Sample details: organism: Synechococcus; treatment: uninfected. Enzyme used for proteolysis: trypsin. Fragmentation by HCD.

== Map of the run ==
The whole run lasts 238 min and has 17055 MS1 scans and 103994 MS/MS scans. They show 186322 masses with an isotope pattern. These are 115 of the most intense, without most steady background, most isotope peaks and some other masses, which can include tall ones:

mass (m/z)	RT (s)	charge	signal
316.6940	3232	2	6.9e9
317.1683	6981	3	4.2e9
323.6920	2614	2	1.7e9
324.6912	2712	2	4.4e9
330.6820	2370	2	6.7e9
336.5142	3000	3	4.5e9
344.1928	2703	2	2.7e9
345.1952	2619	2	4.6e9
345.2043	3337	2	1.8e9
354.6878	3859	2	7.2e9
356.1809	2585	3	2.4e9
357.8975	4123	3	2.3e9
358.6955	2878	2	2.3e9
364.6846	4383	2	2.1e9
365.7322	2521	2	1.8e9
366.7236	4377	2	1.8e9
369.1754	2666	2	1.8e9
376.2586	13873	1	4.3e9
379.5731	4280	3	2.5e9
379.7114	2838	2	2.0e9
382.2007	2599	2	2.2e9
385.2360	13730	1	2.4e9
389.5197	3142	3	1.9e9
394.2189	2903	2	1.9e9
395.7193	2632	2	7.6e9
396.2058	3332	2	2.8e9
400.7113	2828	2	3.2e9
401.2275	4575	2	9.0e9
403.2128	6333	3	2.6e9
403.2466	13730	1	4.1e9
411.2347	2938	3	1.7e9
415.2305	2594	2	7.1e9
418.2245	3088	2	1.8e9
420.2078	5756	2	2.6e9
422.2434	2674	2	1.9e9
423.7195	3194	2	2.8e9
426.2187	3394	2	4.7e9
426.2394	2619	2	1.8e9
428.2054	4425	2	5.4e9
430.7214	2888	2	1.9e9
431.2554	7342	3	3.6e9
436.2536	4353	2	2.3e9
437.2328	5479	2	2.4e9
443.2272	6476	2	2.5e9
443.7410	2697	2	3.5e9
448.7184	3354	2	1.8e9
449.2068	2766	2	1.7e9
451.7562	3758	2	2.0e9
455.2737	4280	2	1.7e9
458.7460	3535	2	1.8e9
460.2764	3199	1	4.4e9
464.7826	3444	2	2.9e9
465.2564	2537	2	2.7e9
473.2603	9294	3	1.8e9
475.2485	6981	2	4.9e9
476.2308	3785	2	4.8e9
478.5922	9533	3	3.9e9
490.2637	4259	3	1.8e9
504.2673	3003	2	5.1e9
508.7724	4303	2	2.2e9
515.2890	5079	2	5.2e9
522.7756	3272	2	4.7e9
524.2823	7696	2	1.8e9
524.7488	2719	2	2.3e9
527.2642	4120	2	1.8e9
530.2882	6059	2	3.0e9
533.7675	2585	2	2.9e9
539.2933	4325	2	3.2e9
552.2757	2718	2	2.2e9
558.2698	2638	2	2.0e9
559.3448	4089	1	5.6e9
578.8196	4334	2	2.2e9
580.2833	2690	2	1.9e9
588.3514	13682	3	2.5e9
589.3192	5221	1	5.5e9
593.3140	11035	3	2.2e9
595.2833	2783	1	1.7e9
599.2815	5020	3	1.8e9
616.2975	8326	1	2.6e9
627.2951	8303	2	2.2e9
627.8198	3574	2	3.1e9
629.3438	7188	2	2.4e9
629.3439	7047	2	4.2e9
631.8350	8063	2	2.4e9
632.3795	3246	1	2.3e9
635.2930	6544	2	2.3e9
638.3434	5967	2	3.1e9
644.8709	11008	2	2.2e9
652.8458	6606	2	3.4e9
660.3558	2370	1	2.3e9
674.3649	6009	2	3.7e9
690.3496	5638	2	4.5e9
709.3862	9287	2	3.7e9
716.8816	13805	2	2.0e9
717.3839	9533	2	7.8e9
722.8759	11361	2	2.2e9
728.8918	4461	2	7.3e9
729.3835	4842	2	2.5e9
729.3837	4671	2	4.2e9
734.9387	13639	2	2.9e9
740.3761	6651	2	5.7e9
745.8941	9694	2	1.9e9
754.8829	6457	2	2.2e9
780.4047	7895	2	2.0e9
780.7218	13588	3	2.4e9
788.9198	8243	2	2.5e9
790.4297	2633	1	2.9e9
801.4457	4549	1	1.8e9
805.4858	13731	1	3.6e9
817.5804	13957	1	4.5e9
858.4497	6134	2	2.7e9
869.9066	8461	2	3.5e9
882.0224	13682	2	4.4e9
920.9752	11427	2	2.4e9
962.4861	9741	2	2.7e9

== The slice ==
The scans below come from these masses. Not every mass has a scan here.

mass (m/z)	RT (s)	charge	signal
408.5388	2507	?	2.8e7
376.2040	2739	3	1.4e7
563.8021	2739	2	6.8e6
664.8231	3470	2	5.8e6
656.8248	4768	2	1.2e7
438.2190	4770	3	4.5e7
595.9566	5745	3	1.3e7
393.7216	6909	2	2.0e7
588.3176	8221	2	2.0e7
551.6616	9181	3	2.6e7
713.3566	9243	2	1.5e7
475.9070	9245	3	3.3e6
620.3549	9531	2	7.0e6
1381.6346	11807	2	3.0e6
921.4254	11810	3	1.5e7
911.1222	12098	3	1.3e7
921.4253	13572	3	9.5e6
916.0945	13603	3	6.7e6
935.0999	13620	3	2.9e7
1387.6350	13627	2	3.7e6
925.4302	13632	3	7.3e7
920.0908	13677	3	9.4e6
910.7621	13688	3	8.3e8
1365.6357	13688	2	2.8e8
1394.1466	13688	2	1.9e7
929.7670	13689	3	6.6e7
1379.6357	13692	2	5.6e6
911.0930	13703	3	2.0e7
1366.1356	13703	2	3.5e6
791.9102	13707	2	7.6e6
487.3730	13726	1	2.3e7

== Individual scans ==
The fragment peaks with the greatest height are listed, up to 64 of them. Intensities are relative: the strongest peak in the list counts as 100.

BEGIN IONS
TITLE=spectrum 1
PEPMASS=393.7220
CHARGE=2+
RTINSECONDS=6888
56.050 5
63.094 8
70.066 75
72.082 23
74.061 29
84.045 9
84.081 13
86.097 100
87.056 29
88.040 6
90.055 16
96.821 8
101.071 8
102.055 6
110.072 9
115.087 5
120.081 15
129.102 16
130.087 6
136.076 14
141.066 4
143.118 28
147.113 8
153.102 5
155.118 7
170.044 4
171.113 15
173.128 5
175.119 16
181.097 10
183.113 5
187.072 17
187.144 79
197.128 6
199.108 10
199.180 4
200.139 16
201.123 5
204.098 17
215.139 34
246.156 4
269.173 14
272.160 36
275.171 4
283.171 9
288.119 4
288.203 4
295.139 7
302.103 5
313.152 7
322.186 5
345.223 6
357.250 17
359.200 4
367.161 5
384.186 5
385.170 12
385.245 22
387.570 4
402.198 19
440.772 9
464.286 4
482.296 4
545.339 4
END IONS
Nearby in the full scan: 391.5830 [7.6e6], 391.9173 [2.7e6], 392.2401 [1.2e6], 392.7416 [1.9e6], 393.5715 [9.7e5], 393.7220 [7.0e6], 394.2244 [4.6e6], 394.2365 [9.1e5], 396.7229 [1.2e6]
ID: TLGLPTNA
Confidence in the match: almost certain, 99%
Peak identities: {"70.066": "imm(P)", "74.061": "a1+", "86.097": "imm(L/I)", "87.056": "imm(N)", "90.055": "y1+", "143.118": "int(LG-CO)", "171.113": "int(LG)", "181.097": "int(PT-H2O)", "187.072": "y2-NH3+", "187.144": "a2+", "197.128": "b2-H2O+", "199.108": "int(PT)", "204.098": "y2+", "215.139": "b2+", "272.160": "b3+", "288.119": "y3-NH3+", "295.139": "int(PTN-H2O)", "313.152": "int(PTN)", "357.250": "a4+", "384.186": "y4-H2O+", "385.170": "y4-NH3+", "385.245": "b4+", "402.198": "y4+", "464.286": "b5-H2O+", "482.296": "b5+"}

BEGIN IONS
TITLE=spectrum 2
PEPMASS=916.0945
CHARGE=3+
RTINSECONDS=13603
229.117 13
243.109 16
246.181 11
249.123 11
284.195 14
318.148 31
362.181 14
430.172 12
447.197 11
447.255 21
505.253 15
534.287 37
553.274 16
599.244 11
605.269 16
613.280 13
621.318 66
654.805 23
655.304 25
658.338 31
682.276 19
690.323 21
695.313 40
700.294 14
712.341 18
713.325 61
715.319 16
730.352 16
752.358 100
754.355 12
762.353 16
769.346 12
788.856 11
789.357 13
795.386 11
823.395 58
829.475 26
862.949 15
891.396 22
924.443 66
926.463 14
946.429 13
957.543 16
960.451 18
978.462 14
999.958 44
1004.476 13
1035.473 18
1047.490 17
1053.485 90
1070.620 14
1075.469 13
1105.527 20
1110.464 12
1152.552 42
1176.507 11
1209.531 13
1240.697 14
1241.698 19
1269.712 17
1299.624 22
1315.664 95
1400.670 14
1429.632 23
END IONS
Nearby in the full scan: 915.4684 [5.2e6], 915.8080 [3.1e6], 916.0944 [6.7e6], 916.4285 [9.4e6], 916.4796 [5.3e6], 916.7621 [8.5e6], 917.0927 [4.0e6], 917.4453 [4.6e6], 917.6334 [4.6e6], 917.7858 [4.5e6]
ID: AGNFGPSVW[Oxidation]DEGLTFVETAMSSGGSVK
Confidence in the match: more likely than not, 70%
Peak identities: {"229.117": "int(VE)", "243.109": "b3+", "246.181": "y2+", "249.123": "int(TF)", "430.172": "b5-NH3+", "447.197": "b5+", "447.255": "y5+", "534.287": "y6+", "621.318": "y7+", "712.341": "b8-H2O+", "713.325": "b8-NH3+", "730.352": "b8+", "752.358": "y8+", "823.395": "y9+", "924.443": "y10+", "999.958": "y19-H2O++", "1035.473": "y11-H2O+", "1053.485": "y11+", "1152.552": "y12+", "1299.624": "y13+", "1400.670": "y14+", "1429.632": "b14-H2O+"}

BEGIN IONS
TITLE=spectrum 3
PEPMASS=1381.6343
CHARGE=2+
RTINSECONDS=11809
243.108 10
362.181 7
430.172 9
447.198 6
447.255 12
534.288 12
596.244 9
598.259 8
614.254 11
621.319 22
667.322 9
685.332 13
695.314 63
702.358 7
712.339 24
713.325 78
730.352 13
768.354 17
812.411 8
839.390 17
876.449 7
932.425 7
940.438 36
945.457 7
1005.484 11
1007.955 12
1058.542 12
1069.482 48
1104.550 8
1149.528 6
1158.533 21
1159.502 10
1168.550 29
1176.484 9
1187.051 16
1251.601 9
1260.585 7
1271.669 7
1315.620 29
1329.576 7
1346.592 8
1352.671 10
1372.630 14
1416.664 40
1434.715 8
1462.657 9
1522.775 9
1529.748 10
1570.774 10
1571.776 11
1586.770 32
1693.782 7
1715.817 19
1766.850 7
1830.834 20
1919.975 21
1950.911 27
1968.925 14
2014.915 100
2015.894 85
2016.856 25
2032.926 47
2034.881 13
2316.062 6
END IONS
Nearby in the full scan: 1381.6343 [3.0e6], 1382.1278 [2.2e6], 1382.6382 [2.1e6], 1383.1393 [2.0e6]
ID: AGNFGPSVW[Oxidation]DEGLTFVETAM[Oxidation]SSGGSVK
Confidence in the match: highly likely, 90%
Peak identities: {"243.108": "b3+", "430.172": "b5-NH3+", "447.198": "b5+", "447.255": "y5+", "534.288": "y6+", "614.254": "b7-NH3+", "621.319": "y7+", "702.358": "a8+", "712.339": "b8-H2O+", "713.325": "b8-NH3+", "730.352": "b8+", "768.354": "y8+", "839.390": "y9+", "932.425": "b9+", "940.438": "y10+", "1005.484": "y11-CH4SO+", "1007.955": "y19-H2O++", "1069.482": "y11+", "1104.550": "y12-CH4SO+", "1149.528": "y22-H2O++", "1158.533": "y22++", "1168.550": "y12+", "1176.484": "b11+", "1187.051": "y23++", "1260.585": "y24++", "1315.620": "y13+", "1329.576": "b13-NH3+", "1346.592": "b13+", "1352.671": "y14-CH4SO+", "1372.630": "parent-H2O++", "1416.664": "y14+", "1522.775": "y16-CH4SO+", "1529.748": "y15+", "1586.770": "y16+", "1693.782": "b16+", "1715.817": "y17+", "1766.850": "y18-CH4SO+", "1830.834": "y18+", "1968.925": "y19-CH4SO+", "2014.915": "y19-H2O+", "2015.894": "y19-NH3+", "2032.926": "y19+", "2316.062": "y22+"}

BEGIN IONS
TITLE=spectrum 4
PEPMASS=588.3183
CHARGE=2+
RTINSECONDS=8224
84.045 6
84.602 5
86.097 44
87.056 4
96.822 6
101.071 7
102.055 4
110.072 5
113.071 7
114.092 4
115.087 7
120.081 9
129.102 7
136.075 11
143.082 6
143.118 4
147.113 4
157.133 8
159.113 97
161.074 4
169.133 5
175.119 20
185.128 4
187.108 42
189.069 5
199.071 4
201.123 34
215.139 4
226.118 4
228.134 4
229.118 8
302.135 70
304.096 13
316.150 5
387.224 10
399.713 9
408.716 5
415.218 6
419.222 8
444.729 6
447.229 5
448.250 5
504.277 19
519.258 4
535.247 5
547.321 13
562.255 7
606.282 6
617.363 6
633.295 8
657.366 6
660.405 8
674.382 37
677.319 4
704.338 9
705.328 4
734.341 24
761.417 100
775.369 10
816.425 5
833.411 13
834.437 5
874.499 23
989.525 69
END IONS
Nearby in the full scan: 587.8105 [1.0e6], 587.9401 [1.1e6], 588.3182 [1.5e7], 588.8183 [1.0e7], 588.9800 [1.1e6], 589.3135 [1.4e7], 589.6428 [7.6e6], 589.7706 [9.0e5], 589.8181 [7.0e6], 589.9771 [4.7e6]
ID: SVDISGLSIER
Confidence in the match: almost certain, 99%
Peak identities: {"84.045": "imm(E-H2O)", "86.097": "imm(L/I)", "102.055": "imm(E)", "159.113": "a2+", "175.119": "y1+", "187.108": "b2+", "201.123": "int(IS)", "229.118": "int(DI)", "302.135": "b3+", "316.150": "int(DIS)", "387.224": "a4+", "415.218": "b4+", "504.277": "y4+", "617.363": "y5+", "674.382": "y6+", "761.417": "y7+", "874.499": "y8+", "989.525": "y9+"}

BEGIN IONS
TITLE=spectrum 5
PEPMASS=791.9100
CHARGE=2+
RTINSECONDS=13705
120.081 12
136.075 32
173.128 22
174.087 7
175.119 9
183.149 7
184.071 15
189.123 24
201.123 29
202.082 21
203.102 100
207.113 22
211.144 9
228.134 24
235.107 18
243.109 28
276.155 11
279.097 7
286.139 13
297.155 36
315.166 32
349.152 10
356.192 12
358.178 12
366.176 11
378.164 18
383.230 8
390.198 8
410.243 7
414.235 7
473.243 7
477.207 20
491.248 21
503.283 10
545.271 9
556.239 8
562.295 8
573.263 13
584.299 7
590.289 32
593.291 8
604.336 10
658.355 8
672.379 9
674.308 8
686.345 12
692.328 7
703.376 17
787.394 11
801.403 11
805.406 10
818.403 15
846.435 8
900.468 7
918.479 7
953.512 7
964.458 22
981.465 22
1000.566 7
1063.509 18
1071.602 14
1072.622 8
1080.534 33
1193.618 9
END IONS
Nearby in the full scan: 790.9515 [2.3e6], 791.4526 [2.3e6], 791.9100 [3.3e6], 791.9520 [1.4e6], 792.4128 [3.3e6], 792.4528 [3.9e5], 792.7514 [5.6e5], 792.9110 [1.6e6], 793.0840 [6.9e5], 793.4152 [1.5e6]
ID: AYNQLLDYVINSLG
Confidence in the match: almost certain, 99%
Peak identities: {"136.075": "imm(Y)", "189.123": "y2+", "207.113": "a2+", "235.107": "b2+", "276.155": "y3+", "297.155": "int(INS-H2O)", "315.166": "int(INS)", "349.152": "b3+", "356.192": "int(NQL)", "378.164": "int(DYV)", "390.198": "y4+", "414.235": "int(VINS)", "477.207": "b4+", "491.248": "int(LDYV)", "503.283": "y5+", "562.295": "a5+", "573.263": "b5-NH3+", "590.289": "b5+", "686.345": "b6-NH3+", "703.376": "b6+", "818.403": "b7+", "981.465": "b8+", "1063.509": "b9-NH3+", "1080.534": "b9+", "1193.618": "b10+"}

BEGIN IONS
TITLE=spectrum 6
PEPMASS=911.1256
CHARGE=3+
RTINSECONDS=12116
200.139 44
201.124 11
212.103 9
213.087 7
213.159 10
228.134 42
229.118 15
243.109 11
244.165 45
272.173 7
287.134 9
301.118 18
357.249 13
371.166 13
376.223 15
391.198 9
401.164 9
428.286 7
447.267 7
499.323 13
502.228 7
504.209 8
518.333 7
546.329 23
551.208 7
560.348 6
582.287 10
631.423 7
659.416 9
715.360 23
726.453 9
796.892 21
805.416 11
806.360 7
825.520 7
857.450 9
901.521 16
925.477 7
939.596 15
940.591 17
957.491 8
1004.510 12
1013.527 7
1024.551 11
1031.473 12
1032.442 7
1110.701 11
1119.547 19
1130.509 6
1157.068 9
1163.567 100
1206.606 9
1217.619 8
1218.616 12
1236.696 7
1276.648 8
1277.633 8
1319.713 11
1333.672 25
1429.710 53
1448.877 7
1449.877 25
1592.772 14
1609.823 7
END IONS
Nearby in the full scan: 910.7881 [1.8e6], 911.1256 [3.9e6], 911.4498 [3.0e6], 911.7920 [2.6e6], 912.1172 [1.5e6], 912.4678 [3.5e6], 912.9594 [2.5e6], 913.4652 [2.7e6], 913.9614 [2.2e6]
ID: EAESRLGPKGIYPNVDFYSGLVYR at M+1
Confidence in the match: highly likely, 85%
Peak identities: {"287.134": "b5++", "715.360": "y12++", "796.892": "y13++", "857.450": "y7+", "1004.510": "y8+", "1119.547": "y9+", "1218.616": "y10+", "1429.710": "y12+", "1592.772": "y13+"}

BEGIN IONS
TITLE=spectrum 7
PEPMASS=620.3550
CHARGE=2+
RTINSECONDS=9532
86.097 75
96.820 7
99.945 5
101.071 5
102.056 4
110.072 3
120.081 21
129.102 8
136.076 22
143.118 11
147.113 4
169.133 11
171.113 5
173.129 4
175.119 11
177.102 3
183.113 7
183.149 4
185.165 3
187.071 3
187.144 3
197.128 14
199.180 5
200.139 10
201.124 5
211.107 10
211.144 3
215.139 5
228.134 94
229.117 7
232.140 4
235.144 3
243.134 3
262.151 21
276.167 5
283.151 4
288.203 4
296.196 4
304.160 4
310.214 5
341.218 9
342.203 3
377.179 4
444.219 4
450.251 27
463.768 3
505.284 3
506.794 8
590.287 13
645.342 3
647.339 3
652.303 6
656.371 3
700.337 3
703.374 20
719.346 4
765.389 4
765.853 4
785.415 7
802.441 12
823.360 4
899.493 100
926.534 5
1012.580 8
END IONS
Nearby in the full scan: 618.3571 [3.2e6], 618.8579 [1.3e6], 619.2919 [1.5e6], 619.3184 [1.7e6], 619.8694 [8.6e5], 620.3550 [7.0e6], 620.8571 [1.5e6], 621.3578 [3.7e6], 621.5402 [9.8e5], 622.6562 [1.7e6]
ID: LNLPVINVDSR
Confidence in the match: almost certain, 99%
Peak identities: {"86.097": "imm(L/I)", "169.133": "int(PV-CO)", "175.119": "y1+", "183.149": "int(LP-CO)", "197.128": "int(PV)", "200.139": "a2+", "211.107": "b2-NH3+", "211.144": "int(LP)", "228.134": "b2+", "262.151": "y2+", "310.214": "int(LPV)", "341.218": "b3+", "377.179": "y3+", "450.251": "y8++", "506.794": "y9++", "590.287": "y5+", "703.374": "y6+", "785.415": "y7-NH3+", "802.441": "y7+", "899.493": "y8+", "1012.580": "y9+"}

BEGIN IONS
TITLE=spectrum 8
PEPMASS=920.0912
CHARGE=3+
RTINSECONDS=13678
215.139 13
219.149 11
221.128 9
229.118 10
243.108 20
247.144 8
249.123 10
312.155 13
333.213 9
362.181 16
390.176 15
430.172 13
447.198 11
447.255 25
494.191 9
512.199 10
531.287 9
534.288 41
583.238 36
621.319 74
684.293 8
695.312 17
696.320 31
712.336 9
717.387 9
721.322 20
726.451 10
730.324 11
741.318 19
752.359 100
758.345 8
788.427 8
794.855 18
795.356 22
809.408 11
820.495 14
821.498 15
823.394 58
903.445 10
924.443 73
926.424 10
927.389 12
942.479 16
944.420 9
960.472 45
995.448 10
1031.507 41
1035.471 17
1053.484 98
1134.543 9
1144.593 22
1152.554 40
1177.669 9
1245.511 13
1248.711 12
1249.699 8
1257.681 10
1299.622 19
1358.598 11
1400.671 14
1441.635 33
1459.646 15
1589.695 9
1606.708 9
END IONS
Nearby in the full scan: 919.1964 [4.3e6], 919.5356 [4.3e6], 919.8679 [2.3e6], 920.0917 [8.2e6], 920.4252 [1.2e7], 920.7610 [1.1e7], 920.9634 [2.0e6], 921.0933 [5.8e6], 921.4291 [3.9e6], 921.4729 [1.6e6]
Compared with scan 3, the neutral mass is about 4.00 Da lighter. Shared peaks include scan 3's b3+, b5+, y5+, y6+ and y7+.
ID: AGNFGPS[Formyl]VWDEGLTFVETAMSSGGSVK
Confidence in the match: highly likely, 85%
Peak identities: {"215.139": "int(LT)", "219.149": "int(FV-CO)", "221.128": "int(TF-CO)", "229.118": "int(VE)", "243.108": "b3+", "247.144": "int(FV)", "249.123": "int(TF)", "312.155": "int(PS[Formyl]V)", "333.213": "y3+", "362.181": "a4+", "390.176": "b4+", "430.172": "b5-NH3+", "447.198": "b5+", "447.255": "y5+", "534.288": "y6+", "621.319": "y7+", "741.318": "b8-NH3+", "752.359": "y8+", "758.345": "b8+", "823.394": "y9+", "924.443": "y10+", "927.389": "b9-NH3+", "944.420": "b9+", "1035.471": "y11-H2O+", "1053.484": "y11+", "1134.543": "y12-H2O+", "1152.554": "y12+", "1245.511": "b12+", "1299.622": "y13+", "1358.598": "b13+", "1400.671": "y14+", "1441.635": "b14-H2O+", "1459.646": "b14+", "1589.695": "b15-NH3+", "1606.708": "b15+"}

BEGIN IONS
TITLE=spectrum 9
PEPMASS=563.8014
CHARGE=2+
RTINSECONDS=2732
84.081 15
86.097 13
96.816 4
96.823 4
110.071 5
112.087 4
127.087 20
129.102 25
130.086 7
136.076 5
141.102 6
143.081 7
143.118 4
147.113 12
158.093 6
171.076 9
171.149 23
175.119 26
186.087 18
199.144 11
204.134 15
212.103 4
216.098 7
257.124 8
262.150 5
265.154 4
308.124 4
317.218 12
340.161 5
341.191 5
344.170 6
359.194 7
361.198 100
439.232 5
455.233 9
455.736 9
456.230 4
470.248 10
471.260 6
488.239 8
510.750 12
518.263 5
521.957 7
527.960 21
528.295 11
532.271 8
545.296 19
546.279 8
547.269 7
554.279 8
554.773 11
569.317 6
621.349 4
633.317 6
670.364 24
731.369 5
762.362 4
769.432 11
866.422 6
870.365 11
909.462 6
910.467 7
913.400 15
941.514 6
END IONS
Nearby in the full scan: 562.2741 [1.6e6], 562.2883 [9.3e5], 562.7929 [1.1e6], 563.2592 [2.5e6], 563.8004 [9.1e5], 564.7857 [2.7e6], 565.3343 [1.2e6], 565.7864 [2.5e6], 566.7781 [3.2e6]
ID: ANATVTVAHSR
Confidence in the match: almost certain, 99%
Peak identities: {"110.071": "imm(H)", "112.087": "imm(R-NH3)", "158.093": "a2+", "175.119": "y1+", "186.087": "b2+", "257.124": "b3+", "262.150": "y2+", "340.161": "b4-H2O+", "439.232": "b5-H2O+", "470.248": "y4+", "471.260": "y9++", "569.317": "y5+", "670.364": "y6+", "769.432": "y7+", "941.514": "y9+"}

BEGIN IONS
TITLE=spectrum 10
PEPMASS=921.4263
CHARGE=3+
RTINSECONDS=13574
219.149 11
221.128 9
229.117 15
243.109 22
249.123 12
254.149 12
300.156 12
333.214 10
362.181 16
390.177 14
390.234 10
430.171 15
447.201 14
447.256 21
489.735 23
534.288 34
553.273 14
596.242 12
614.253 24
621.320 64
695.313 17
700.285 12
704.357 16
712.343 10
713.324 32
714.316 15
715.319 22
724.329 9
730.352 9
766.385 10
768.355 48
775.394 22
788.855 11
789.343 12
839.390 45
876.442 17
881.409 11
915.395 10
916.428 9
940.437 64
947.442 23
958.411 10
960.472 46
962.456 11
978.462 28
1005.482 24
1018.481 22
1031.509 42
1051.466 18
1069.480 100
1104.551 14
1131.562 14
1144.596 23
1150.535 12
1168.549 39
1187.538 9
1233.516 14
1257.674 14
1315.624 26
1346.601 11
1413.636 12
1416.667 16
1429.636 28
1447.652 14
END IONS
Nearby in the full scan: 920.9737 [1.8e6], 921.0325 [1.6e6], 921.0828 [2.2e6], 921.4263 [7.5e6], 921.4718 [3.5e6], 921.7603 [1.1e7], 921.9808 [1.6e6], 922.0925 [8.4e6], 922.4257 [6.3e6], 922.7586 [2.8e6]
The same neutral mass as scan 3, at another charge, but 29 min later. Shared peaks include that scan's y7+, y8+, y9+, y10+, y11+, y12+, y13+ and y14+.
ID: AGNFGPSVW[Oxidation]DEGLTFVETAM[Oxidation]SSGGSVK
Confidence in the match: about even, 60%
Peak identities: {"221.128": "int(TF-CO)", "229.117": "int(VE)", "243.109": "b3+", "249.123": "int(TF)", "300.156": "int(EGL)", "333.214": "y3+", "362.181": "a4+", "390.177": "b4+", "390.234": "y4+", "430.171": "b5-NH3+", "447.201": "b5+", "447.256": "y5+", "534.288": "y6+", "614.253": "b7-NH3+", "621.320": "y7+", "704.357": "y8-CH4SO+", "712.343": "b8-H2O+", "713.324": "b8-NH3+", "730.352": "b8+", "768.355": "y8+", "775.394": "y9-CH4SO+", "839.390": "y9+", "876.442": "y10-CH4SO+", "915.395": "b9-NH3+", "940.437": "y10+", "1005.482": "y11-CH4SO+", "1051.466": "y11-H2O+", "1069.480": "y11+", "1104.551": "y12-CH4SO+", "1150.535": "y12-H2O+", "1168.549": "y12+", "1233.516": "b12+", "1315.624": "y13+", "1346.601": "b13+", "1416.667": "y14+", "1429.636": "b14-H2O+", "1447.652": "b14+"}

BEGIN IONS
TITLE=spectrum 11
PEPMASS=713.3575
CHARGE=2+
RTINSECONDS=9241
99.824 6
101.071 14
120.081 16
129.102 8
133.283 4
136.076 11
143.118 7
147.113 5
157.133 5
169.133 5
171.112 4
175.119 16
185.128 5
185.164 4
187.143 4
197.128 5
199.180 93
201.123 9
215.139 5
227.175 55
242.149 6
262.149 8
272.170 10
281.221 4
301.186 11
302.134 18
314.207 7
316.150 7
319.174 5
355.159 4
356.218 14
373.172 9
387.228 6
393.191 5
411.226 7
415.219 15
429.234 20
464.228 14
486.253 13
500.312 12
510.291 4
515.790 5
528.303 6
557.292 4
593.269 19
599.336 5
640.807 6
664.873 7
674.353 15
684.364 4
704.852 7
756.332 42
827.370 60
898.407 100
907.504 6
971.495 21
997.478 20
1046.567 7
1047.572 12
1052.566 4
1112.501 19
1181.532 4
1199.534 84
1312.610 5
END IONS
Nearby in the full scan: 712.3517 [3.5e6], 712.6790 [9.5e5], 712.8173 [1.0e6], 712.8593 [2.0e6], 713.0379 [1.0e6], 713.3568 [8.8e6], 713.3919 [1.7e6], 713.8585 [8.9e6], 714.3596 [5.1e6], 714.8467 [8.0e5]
ID: LLSDVAAYEAMSR
Confidence in the match: almost certain, 99%
Peak identities: {"136.076": "imm(Y)", "143.118": "int(VA-CO)", "171.112": "int(VA)", "175.119": "y1+", "199.180": "a2+", "201.123": "int(LS)", "227.175": "b2+", "242.149": "int(VAA)", "262.149": "y2+", "302.134": "int(SDV)", "314.207": "b3+", "316.150": "int(LSD)", "373.172": "int(SDVA)", "393.191": "y3+", "411.226": "b4-H2O+", "415.219": "int(LSDV)", "429.234": "b4+", "464.228": "y4+", "510.291": "b5-H2O+", "528.303": "b5+", "593.269": "y5+", "599.336": "b6+", "756.332": "y6+", "827.370": "y7+", "898.407": "y8+", "997.478": "y9+", "1112.501": "y10+", "1181.532": "y11-H2O+", "1199.534": "y11+", "1312.610": "y12+"}

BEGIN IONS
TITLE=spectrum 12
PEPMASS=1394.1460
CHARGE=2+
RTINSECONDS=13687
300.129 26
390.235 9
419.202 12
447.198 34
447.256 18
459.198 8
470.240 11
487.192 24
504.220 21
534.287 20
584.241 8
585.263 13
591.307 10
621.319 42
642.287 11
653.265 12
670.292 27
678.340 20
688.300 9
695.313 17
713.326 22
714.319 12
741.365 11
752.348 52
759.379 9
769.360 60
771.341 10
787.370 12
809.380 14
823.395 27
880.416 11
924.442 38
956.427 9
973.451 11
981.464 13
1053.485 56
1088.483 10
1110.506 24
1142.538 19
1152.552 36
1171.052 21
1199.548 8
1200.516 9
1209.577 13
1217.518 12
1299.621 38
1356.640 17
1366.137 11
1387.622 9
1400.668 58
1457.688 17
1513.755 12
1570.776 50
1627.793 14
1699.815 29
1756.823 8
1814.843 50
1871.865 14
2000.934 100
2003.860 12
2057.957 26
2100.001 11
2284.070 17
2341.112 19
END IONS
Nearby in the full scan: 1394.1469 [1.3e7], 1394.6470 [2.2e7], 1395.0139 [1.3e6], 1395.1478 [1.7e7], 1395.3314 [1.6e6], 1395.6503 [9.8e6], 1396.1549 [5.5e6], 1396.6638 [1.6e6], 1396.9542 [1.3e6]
ID: [Carbamidomethyl]-AGNFGPSVWDEGLTFVETAMSSGGSVK
Confidence in the match: less likely, 25%
Peak identities: {"300.129": "b3+", "390.235": "y4+", "419.202": "a4+", "447.198": "b4+", "447.256": "y5+", "470.240": "int(PSVW)", "487.192": "b5-NH3+", "504.220": "b5+", "534.287": "y6+", "584.241": "b6-NH3+", "585.263": "int(PSVWD)", "621.319": "y7+", "670.292": "b7-H2O+", "688.300": "b7+", "759.379": "a8+", "769.360": "b8-H2O+", "787.370": "b8+", "823.395": "y9+", "924.442": "y10+", "956.427": "b9-NH3+", "973.451": "b9+", "1053.485": "y11+", "1088.483": "b10+", "1142.538": "y22++", "1152.552": "y12+", "1171.052": "y23++", "1217.518": "b11+", "1299.621": "y13+", "1387.622": "b13+", "1400.668": "y14+", "1513.755": "y15+", "1570.776": "y16+", "1699.815": "y17+", "1814.843": "y18+", "2000.934": "y19+", "2100.001": "y20+", "2284.070": "y22+", "2341.112": "y23+"}

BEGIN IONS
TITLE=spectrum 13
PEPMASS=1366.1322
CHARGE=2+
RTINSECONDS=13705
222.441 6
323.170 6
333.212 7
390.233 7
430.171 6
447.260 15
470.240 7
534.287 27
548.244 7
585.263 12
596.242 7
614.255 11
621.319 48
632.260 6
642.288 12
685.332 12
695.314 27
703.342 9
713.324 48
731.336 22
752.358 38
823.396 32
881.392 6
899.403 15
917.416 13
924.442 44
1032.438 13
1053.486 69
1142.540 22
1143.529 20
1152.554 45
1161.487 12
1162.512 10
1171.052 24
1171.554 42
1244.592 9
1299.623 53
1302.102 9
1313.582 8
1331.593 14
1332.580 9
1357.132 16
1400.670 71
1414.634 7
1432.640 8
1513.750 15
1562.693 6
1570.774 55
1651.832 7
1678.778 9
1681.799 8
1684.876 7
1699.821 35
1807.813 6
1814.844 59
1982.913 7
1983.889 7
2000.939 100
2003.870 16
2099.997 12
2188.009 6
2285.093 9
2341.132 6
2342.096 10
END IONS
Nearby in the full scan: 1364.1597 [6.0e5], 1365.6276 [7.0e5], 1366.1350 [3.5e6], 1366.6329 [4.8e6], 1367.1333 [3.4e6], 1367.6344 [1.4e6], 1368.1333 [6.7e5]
Relative to scan 8, the neutral mass is about 27.00 Da lighter. The peaks in common include scan 8's y7+, y8+, y9+, y10+, y11+, y12+, y13+ and y14+. Moved by the same mass: that scan's b8+ to 731.336, b9+ to 917.416, b13+ to 1331.593, b14+ to 1432.640.
ID: AGN[Deamidated]FGPSVWDEGLTFVETAMSSGGSVK
Confidence in the match: highly likely, 95%
Peak identities: {"333.212": "y3+", "390.233": "y4+", "430.171": "b5-H2O+", "447.260": "y5+", "470.240": "int(PSVW)", "534.287": "y6+", "585.263": "int(PSVWD)", "614.255": "b7-H2O+", "621.319": "y7+", "632.260": "b7+", "703.342": "a8+", "713.324": "b8-H2O+", "731.336": "b8+", "752.358": "y8+", "823.396": "y9+", "899.403": "b9-H2O+", "917.416": "b9+", "924.442": "y10+", "1032.438": "b10+", "1053.486": "y11+", "1142.540": "y22++", "1152.554": "y12+", "1161.487": "b11+", "1171.052": "y23++", "1171.554": "y23++ iso1", "1244.592": "y24++", "1299.623": "y13+", "1302.102": "y25++", "1313.582": "b13-H2O+", "1331.593": "b13+", "1357.132": "parent-H2O++", "1400.670": "y14+", "1414.634": "b14-H2O+", "1432.640": "b14+", "1513.750": "y15+", "1562.693": "b15-NH3+", "1570.774": "y16+", "1678.778": "b16+", "1681.799": "y17-H2O+", "1699.821": "y17+", "1807.813": "b17+", "1814.844": "y18+", "1982.913": "y19-H2O+", "1983.889": "y19-NH3+", "2000.939": "y19+", "2099.997": "y20+"}

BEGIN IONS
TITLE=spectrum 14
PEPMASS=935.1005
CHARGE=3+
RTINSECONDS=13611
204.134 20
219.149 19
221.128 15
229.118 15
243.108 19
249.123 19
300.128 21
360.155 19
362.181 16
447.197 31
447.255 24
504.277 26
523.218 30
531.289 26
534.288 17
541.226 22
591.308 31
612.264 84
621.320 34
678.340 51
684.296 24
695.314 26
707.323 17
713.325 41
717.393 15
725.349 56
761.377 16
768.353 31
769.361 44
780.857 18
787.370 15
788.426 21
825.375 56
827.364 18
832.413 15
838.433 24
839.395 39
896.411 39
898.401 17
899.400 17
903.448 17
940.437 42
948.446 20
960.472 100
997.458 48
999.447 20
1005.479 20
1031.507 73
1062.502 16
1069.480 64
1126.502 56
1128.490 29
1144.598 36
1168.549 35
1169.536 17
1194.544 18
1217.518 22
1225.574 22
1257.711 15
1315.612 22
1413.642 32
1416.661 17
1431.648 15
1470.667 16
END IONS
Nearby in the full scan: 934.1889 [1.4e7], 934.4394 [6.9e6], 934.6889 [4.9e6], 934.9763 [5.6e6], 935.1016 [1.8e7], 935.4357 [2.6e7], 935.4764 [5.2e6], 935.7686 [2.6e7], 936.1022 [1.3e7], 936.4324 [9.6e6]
ID: no peptide assigned

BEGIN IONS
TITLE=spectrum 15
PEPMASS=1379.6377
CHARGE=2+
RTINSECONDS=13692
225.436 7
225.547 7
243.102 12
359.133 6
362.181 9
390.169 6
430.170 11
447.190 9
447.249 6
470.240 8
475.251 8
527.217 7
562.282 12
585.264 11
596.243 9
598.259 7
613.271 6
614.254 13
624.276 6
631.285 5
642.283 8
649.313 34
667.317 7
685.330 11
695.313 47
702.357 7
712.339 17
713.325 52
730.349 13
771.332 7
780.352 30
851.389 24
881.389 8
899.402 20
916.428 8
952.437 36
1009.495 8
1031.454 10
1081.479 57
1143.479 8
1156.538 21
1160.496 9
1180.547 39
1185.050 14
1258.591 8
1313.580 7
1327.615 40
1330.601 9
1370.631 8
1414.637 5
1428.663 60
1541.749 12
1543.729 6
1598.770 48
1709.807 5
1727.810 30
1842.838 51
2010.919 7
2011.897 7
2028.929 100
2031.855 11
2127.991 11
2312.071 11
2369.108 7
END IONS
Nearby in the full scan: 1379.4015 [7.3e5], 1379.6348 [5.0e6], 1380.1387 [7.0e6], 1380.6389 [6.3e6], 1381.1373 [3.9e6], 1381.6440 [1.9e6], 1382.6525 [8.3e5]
Relative to scan 3, the neutral mass is about 3.99 Da lighter. Shared peaks include that scan's b8+. Shifted by that mass, divided by the ion's charge: scan 3's y19+ to 2028.929, y22+ to 2312.071, y22++ to 1156.538, y23++ to 1185.050, y24++ to 1258.591.
ID: AGNFGPSVWDEGLTFVETAMSSGGS[Formyl]VK
Confidence in the match: more likely than not, 65%
Could also be: AGNFGPSVWDEGLTFVETAMSS[Formyl]GGSVK, less likely, 20%
Peak identities under the best match: {"430.170": "b5-NH3+", "470.240": "int(PSVW)", "475.251": "y5+", "562.282": "y6+", "585.264": "int(PSVWD)", "613.271": "b7-H2O+", "614.254": "b7-NH3+", "631.285": "b7+", "649.313": "y7+", "702.357": "a8+", "712.339": "b8-H2O+", "713.325": "b8-NH3+", "730.349": "b8+", "780.352": "y8+", "851.389": "y9+", "899.402": "b9-NH3+", "916.428": "b9+", "952.437": "y10+", "1031.454": "b10+", "1081.479": "y11+", "1143.479": "b11-NH3+", "1156.538": "y22++", "1160.496": "b11+", "1180.547": "y12+", "1185.050": "y23++", "1258.591": "y24++", "1313.580": "b13-NH3+", "1327.615": "y13+", "1330.601": "b13+", "1370.631": "parent-H2O++", "1428.663": "y14+", "1541.749": "y15+", "1598.770": "y16+", "1709.807": "y17-H2O+", "1727.810": "y17+", "1842.838": "y18+", "2010.919": "y19-H2O+", "2011.897": "y19-NH3+", "2028.929": "y19+", "2127.991": "y20+", "2312.071": "y22+", "2369.108": "y23+"}

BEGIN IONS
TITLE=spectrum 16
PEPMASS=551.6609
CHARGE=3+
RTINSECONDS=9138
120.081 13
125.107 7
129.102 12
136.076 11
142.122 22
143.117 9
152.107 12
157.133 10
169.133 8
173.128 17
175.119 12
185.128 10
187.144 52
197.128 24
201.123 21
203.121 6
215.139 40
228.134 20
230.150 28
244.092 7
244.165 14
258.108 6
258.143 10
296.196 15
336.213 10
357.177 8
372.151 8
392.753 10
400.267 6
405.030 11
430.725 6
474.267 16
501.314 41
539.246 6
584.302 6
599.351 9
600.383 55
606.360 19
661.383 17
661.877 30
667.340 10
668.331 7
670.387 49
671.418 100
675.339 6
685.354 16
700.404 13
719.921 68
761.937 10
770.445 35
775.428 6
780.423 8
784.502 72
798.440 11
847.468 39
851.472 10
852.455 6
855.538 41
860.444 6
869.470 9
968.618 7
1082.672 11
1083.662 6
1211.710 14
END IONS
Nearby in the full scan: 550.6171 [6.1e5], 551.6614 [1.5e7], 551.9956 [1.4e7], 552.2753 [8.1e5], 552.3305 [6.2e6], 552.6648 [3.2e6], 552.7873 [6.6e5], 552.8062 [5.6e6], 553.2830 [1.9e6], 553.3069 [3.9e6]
ID: LTVQENLALAVTRPK
Confidence in the match: almost certain, 99%
Peak identities: {"129.102": "y1-H2O+", "157.133": "int(LA-CO)", "173.128": "int(TV-CO)", "185.128": "int(LA)", "187.144": "a2+", "197.128": "b2-H2O+", "201.123": "int(TV)", "215.139": "b2+", "228.134": "int(VQ)", "244.092": "int(EN)", "244.165": "y2+", "258.108": "int(QE)", "296.196": "b3-H2O+", "336.213": "y6++", "357.177": "int(VQE)", "372.151": "int(QEN)", "392.753": "y7++", "400.267": "y3+", "501.314": "y4+", "600.383": "y5+", "606.360": "y11++", "661.383": "y12-H2O++", "661.877": "y12-NH3++", "667.340": "b6-H2O+", "670.387": "y12++", "671.418": "y6+", "685.354": "b6+", "719.921": "y13++", "761.937": "y14-NH3++", "770.445": "y14++", "780.423": "b7-H2O+", "784.502": "y7+", "798.440": "b7+", "855.538": "y8+", "869.470": "b8+", "968.618": "y9+", "1082.672": "y10+", "1211.710": "y11+"}

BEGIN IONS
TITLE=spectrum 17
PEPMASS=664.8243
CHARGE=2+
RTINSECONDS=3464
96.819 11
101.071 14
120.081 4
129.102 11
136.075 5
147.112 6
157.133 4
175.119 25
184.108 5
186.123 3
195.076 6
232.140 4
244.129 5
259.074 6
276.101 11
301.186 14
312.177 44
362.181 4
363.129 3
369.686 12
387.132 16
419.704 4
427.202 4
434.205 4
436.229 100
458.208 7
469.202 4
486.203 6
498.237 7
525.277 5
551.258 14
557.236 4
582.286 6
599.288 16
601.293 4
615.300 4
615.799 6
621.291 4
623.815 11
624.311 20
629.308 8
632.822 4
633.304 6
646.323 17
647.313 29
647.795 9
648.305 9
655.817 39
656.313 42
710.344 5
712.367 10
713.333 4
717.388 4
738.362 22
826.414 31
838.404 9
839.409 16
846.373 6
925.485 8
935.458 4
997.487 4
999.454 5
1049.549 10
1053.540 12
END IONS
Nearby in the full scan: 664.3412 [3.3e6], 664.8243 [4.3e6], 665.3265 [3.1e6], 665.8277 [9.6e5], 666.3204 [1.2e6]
ID: QM[Oxidation]QVNLTADHR
Confidence in the match: almost certain, 99%
Peak identities: {"101.071": "a1+", "175.119": "y1+", "259.074": "b2-NH3+", "276.101": "b2+", "312.177": "y2+", "387.132": "b3-NH3+", "427.202": "y3+", "486.203": "b4-NH3+", "498.237": "y4+", "599.288": "y5+", "632.822": "parent-CH4SO++", "655.817": "parent-H2O++", "656.313": "parent-NH3++", "712.367": "y6+", "713.333": "b6-NH3+", "826.414": "y7+", "925.485": "y8+", "999.454": "b9-H2O+", "1053.540": "y9+"}

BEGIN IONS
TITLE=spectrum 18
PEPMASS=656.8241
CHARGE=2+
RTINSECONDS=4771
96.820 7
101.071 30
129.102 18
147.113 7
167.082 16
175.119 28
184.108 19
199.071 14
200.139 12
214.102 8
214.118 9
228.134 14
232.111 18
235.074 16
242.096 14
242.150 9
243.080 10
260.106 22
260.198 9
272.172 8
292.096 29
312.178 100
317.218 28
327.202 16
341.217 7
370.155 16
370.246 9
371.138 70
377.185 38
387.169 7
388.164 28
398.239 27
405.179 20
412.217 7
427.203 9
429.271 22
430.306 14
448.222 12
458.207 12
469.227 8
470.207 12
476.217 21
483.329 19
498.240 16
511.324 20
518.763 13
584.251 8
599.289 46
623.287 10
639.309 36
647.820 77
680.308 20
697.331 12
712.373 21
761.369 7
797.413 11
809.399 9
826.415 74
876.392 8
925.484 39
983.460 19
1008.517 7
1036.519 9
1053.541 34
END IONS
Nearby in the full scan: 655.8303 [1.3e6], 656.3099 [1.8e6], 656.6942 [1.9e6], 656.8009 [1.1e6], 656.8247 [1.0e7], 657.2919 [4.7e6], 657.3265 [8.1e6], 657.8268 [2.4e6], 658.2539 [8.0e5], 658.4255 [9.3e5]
Compared with scan 17, this peptide measures about 16.00 Da lighter. Recurring here: scan 17's y2+, y3+, y4+, y5+, y6+, y7+, y8+ and y9+. Moved by the same mass: scan 17's b2+ to 260.106.
ID: QMQVNLTADHR
Confidence in the match: almost certain, 99%
Peak identities: {"101.071": "a1+", "175.119": "y1+", "200.139": "int(QV-CO)", "214.118": "int(VN)", "228.134": "int(QV)", "232.111": "a2+", "242.096": "b2-H2O+", "243.080": "b2-NH3+", "260.106": "b2+", "312.178": "y2+", "327.202": "int(VNL)", "370.155": "b3-H2O+", "371.138": "b3-NH3+", "388.164": "b3+", "427.203": "y3+", "469.227": "b4-H2O+", "470.207": "b4-NH3+", "498.240": "y4+", "518.763": "y9-NH3++", "584.251": "b5-NH3+", "599.289": "y5+", "647.820": "parent-H2O++", "697.331": "b6-NH3+", "712.373": "y6+", "826.415": "y7+", "925.484": "y8+", "983.460": "b9-H2O+", "1036.519": "y9-NH3+", "1053.541": "y9+"}

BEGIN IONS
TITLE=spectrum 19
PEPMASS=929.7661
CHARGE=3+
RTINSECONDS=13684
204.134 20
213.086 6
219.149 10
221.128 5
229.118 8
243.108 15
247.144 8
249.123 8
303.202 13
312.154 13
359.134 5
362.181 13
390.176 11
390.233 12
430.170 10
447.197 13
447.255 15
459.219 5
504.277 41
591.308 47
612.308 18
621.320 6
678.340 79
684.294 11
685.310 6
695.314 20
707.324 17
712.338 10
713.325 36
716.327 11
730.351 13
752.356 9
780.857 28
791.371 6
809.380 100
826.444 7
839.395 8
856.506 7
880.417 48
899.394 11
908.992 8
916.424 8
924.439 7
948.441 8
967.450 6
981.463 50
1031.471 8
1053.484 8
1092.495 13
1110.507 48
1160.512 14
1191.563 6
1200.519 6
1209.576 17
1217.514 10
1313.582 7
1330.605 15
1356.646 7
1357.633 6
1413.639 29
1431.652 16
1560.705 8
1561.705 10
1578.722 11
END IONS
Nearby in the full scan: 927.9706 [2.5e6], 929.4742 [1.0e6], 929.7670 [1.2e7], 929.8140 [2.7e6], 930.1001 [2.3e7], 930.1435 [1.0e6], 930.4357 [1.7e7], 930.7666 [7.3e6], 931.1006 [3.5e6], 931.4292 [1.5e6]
ID: none found

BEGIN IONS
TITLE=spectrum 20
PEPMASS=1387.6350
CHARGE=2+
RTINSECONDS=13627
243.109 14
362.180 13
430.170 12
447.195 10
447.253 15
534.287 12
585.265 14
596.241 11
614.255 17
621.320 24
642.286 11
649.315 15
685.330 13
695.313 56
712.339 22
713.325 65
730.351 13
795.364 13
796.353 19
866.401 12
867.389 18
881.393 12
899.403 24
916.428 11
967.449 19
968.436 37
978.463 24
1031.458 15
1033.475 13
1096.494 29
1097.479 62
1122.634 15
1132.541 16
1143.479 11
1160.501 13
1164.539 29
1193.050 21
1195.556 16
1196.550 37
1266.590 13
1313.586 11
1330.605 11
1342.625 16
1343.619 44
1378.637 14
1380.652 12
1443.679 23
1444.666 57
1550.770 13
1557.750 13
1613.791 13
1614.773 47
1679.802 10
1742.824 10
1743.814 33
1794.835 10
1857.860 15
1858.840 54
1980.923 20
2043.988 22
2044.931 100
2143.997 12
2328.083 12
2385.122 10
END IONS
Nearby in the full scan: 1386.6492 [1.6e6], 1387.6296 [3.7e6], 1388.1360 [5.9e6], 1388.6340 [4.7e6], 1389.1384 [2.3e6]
Compared with scan 3, the neutral mass is about 12.00 Da heavier. The peaks in common include that scan's b3+, b5+, b8+, y5+ and y6+. Shifted by that mass, divided by the ion's charge: scan 3's y19+ to 2044.931, y22+ to 2328.083, y22++ to 1164.539, y23++ to 1193.050, y24++ to 1266.590.
ID: AGNFGPSVWDEGLTFVETAM[Oxidation]S[Formyl]SGGSVK
Confidence in the match: highly likely, 85%
Peak identities: {"243.109": "b3+", "430.170": "b5-NH3+", "447.195": "b5+", "447.253": "y5+", "534.287": "y6+", "585.265": "int(PSVWD)", "614.255": "b7-NH3+", "649.315": "y7+", "712.339": "b8-H2O+", "713.325": "b8-NH3+", "730.351": "b8+", "796.353": "y8+", "867.389": "y9+", "899.403": "b9-NH3+", "916.428": "b9+", "968.436": "y10+", "1031.458": "b10+", "1033.475": "y11-CH4SO+", "1097.479": "y11+", "1132.541": "y22-CH4SO++", "1143.479": "b11-NH3+", "1160.501": "b11+", "1164.539": "y22++", "1193.050": "y23++", "1196.550": "y12+", "1266.590": "y24++", "1313.586": "b13-NH3+", "1330.605": "b13+", "1343.619": "y13+", "1378.637": "parent-H2O++", "1444.666": "y14+", "1550.770": "y16-CH4SO+", "1557.750": "y15+", "1614.773": "y16+", "1743.814": "y17+", "1794.835": "y18-CH4SO+", "1858.840": "y18+", "1980.923": "y19-CH4SO+", "2044.931": "y19+", "2143.997": "y20+", "2328.083": "y22+", "2385.122": "y23+"}

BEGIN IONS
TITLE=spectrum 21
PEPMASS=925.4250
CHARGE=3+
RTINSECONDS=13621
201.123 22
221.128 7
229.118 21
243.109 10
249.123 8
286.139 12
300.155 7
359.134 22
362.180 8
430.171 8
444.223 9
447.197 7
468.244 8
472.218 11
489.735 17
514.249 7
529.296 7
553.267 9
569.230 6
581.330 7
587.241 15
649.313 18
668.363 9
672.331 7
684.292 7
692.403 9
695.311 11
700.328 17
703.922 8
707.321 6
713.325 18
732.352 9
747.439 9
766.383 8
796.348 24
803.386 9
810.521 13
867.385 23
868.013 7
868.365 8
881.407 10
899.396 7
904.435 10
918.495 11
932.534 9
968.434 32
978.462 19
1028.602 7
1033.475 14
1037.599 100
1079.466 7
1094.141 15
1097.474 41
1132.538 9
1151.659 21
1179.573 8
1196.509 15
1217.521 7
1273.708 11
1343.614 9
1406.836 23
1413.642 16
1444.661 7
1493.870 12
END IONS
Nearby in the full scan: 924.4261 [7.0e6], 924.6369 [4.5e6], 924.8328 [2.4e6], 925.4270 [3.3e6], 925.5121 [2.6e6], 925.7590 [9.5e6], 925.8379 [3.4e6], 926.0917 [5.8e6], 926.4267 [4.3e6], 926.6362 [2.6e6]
ID: AGNFGPSVWDEGLTFVETAM[Oxidation]S[Formyl]SGGSVK
Confidence in the match: less likely, 15%
Could also be: AGNFGPSVWDEGLTFVETAM[Oxidation]SS[Formyl]GGSVK, less likely, 15%; AGNFGPSVWDEGLTFVETAM[Oxidation]SSGGS[Formyl]VK, less likely, 10%
Peak identities under the best match: {"243.109": "b3+", "300.155": "int(EGL)", "430.171": "b5-NH3+", "447.197": "b5+", "649.313": "y7+", "713.325": "b8-NH3+", "732.352": "y8-CH4SO+", "796.348": "y8+", "803.386": "y9-CH4SO+", "867.385": "y9+", "899.396": "b9-NH3+", "904.435": "y10-CH4SO+", "968.434": "y10+", "1033.475": "y11-CH4SO+", "1079.466": "y11-H2O+", "1097.474": "y11+", "1132.538": "y12-CH4SO+", "1217.521": "b12+", "1343.614": "y13+", "1413.642": "b14-H2O+", "1444.661": "y14+"}

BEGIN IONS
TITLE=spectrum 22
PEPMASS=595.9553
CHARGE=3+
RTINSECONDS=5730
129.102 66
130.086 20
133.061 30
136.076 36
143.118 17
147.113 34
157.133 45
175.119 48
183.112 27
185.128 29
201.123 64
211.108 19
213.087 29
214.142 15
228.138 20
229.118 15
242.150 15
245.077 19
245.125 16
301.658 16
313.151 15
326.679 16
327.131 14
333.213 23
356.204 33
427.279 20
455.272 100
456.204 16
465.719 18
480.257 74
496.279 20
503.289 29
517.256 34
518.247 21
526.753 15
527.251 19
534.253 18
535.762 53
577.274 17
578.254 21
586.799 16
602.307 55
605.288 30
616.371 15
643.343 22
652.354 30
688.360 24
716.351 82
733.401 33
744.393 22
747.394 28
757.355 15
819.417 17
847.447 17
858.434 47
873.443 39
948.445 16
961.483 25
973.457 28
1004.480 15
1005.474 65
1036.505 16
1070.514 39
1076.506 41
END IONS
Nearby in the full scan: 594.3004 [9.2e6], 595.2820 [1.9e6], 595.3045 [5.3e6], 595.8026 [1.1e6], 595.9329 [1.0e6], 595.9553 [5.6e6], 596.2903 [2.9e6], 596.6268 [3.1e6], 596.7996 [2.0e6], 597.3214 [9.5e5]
ID: RQAVM[Oxidation]NPDNTFYSVK
Confidence in the match: almost certain, 99%
Peak identities: {"129.102": "y1-H2O+", "130.086": "y1-NH3+", "136.076": "imm(Y)", "147.113": "y1+", "228.138": "b4++", "301.658": "b5++", "327.131": "int(NPD)", "333.213": "y3+", "356.204": "b3+", "427.279": "a4+", "455.272": "b4+", "456.204": "b8-NH3++", "496.279": "y4+", "526.753": "y9-H2O++", "527.251": "y9-NH3++", "535.762": "y9++", "602.307": "b5+", "643.343": "y5+", "652.354": "b6-CH4SO+", "688.360": "a6+", "716.351": "b6+", "744.393": "y6+", "858.434": "y7+", "973.457": "y8+", "1070.514": "y9+"}

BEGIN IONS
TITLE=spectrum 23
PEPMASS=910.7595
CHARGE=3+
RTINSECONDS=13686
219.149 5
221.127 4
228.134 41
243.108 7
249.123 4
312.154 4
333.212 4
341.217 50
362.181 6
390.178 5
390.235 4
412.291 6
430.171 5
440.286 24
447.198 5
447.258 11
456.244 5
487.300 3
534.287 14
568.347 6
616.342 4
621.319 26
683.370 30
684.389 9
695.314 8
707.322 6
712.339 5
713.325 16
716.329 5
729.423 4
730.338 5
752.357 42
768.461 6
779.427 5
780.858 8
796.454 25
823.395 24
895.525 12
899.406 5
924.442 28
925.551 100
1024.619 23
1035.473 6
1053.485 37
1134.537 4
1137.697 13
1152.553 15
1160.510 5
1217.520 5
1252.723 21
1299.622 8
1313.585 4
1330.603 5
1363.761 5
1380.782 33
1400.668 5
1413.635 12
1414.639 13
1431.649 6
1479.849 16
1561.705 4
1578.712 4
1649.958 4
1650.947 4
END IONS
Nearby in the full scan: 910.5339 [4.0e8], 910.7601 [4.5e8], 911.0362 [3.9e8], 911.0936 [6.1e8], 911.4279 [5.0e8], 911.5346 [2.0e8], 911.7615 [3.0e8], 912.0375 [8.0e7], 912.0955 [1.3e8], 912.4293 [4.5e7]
Relative to scan 13, the neutral mass is about 0.99 Da lighter. Recurring here: that scan's y7+, y8+, y9+, y10+, y11+, y12+, y13+ and y14+. Shifted by that mass: that scan's b13+ to 1330.603, b14+ to 1431.649.
ID: AGNFGPSVWDEGLTFVETAMSSGGSVK
Confidence in the match: almost certain, 99%
Peak identities: {"221.127": "int(TF-CO)", "243.108": "b3+", "249.123": "int(TF)", "333.212": "y3+", "362.181": "a4+", "390.178": "b4+", "390.235": "y4+", "430.171": "b5-NH3+", "447.198": "b5+", "447.258": "y5+", "534.287": "y6+", "621.319": "y7+", "712.339": "b8-H2O+", "713.325": "b8-NH3+", "752.357": "y8+", "823.395": "y9+", "899.406": "b9-NH3+", "924.442": "y10+", "1035.473": "y11-H2O+", "1053.485": "y11+", "1134.537": "y12-H2O+", "1152.553": "y12+", "1217.520": "b12+", "1299.622": "y13+", "1313.585": "b13-NH3+", "1330.603": "b13+", "1400.668": "y14+", "1413.635": "b14-H2O+", "1414.639": "b14-H2O+ iso1", "1431.649": "b14+", "1561.705": "b15-NH3+", "1578.712": "b15+"}

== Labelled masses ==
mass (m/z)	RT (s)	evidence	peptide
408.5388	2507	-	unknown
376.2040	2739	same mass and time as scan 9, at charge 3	ANATVTVAHSR
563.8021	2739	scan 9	ANATVTVAHSR
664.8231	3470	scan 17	QM[Oxidation]QVNLTADHR
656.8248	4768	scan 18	QMQVNLTADHR
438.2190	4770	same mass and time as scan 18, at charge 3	QMQVNLTADHR
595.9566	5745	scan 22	RQAVM[Oxidation]NPDNTFYSVK
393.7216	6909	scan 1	TLGLPTNA
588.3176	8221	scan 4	SVDISGLSIER
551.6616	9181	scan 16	LTVQENLALAVTRPK
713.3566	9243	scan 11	LLSDVAAYEAMSR
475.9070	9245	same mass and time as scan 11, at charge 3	LLSDVAAYEAMSR
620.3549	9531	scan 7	LNLPVINVDSR
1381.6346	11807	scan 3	AGNFGPSVW[Oxidation]DEGLTFVETAM[Oxidation]SSGGSVK
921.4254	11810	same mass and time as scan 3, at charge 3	AGNFGPSVW[Oxidation]DEGLTFVETAM[Oxidation]SSGGSVK
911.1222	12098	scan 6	EAESRLGPKGIYPNVDFYSGLVYR at M+1
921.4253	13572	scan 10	AGNFGPSVW[Oxidation]DEGLTFVETAM[Oxidation]SSGGSVK (uncertain)
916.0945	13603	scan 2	AGNFGPSVW[Oxidation]DEGLTFVETAMSSGGSVK (uncertain)
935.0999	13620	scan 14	unknown
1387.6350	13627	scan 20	AGNFGPSVWDEGLTFVETAM[Oxidation]S[Formyl]SGGSVK
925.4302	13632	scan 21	AGNFGPSVWDEGLTFVETAM[Oxidation]S[Formyl]SGGSVK (only a guess)
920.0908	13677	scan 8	AGNFGPS[Formyl]VWDEGLTFVETAMSSGGSVK
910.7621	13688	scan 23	AGNFGPSVWDEGLTFVETAMSSGGSVK
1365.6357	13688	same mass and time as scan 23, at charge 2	AGNFGPSVWDEGLTFVETAMSSGGSVK
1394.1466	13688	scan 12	[Carbamidomethyl]-AGNFGPSVWDEGLTFVETAMSSGGSVK (only a guess)
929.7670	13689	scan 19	unknown
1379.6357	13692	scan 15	AGNFGPSVWDEGLTFVETAMSSGGS[Formyl]VK (site uncertain)
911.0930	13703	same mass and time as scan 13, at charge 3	AGN[Deamidated]FGPSVWDEGLTFVETAMSSGGSVK
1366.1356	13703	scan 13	AGN[Deamidated]FGPSVWDEGLTFVETAMSSGGSVK
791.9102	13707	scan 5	AYNQLLDYVINSLG
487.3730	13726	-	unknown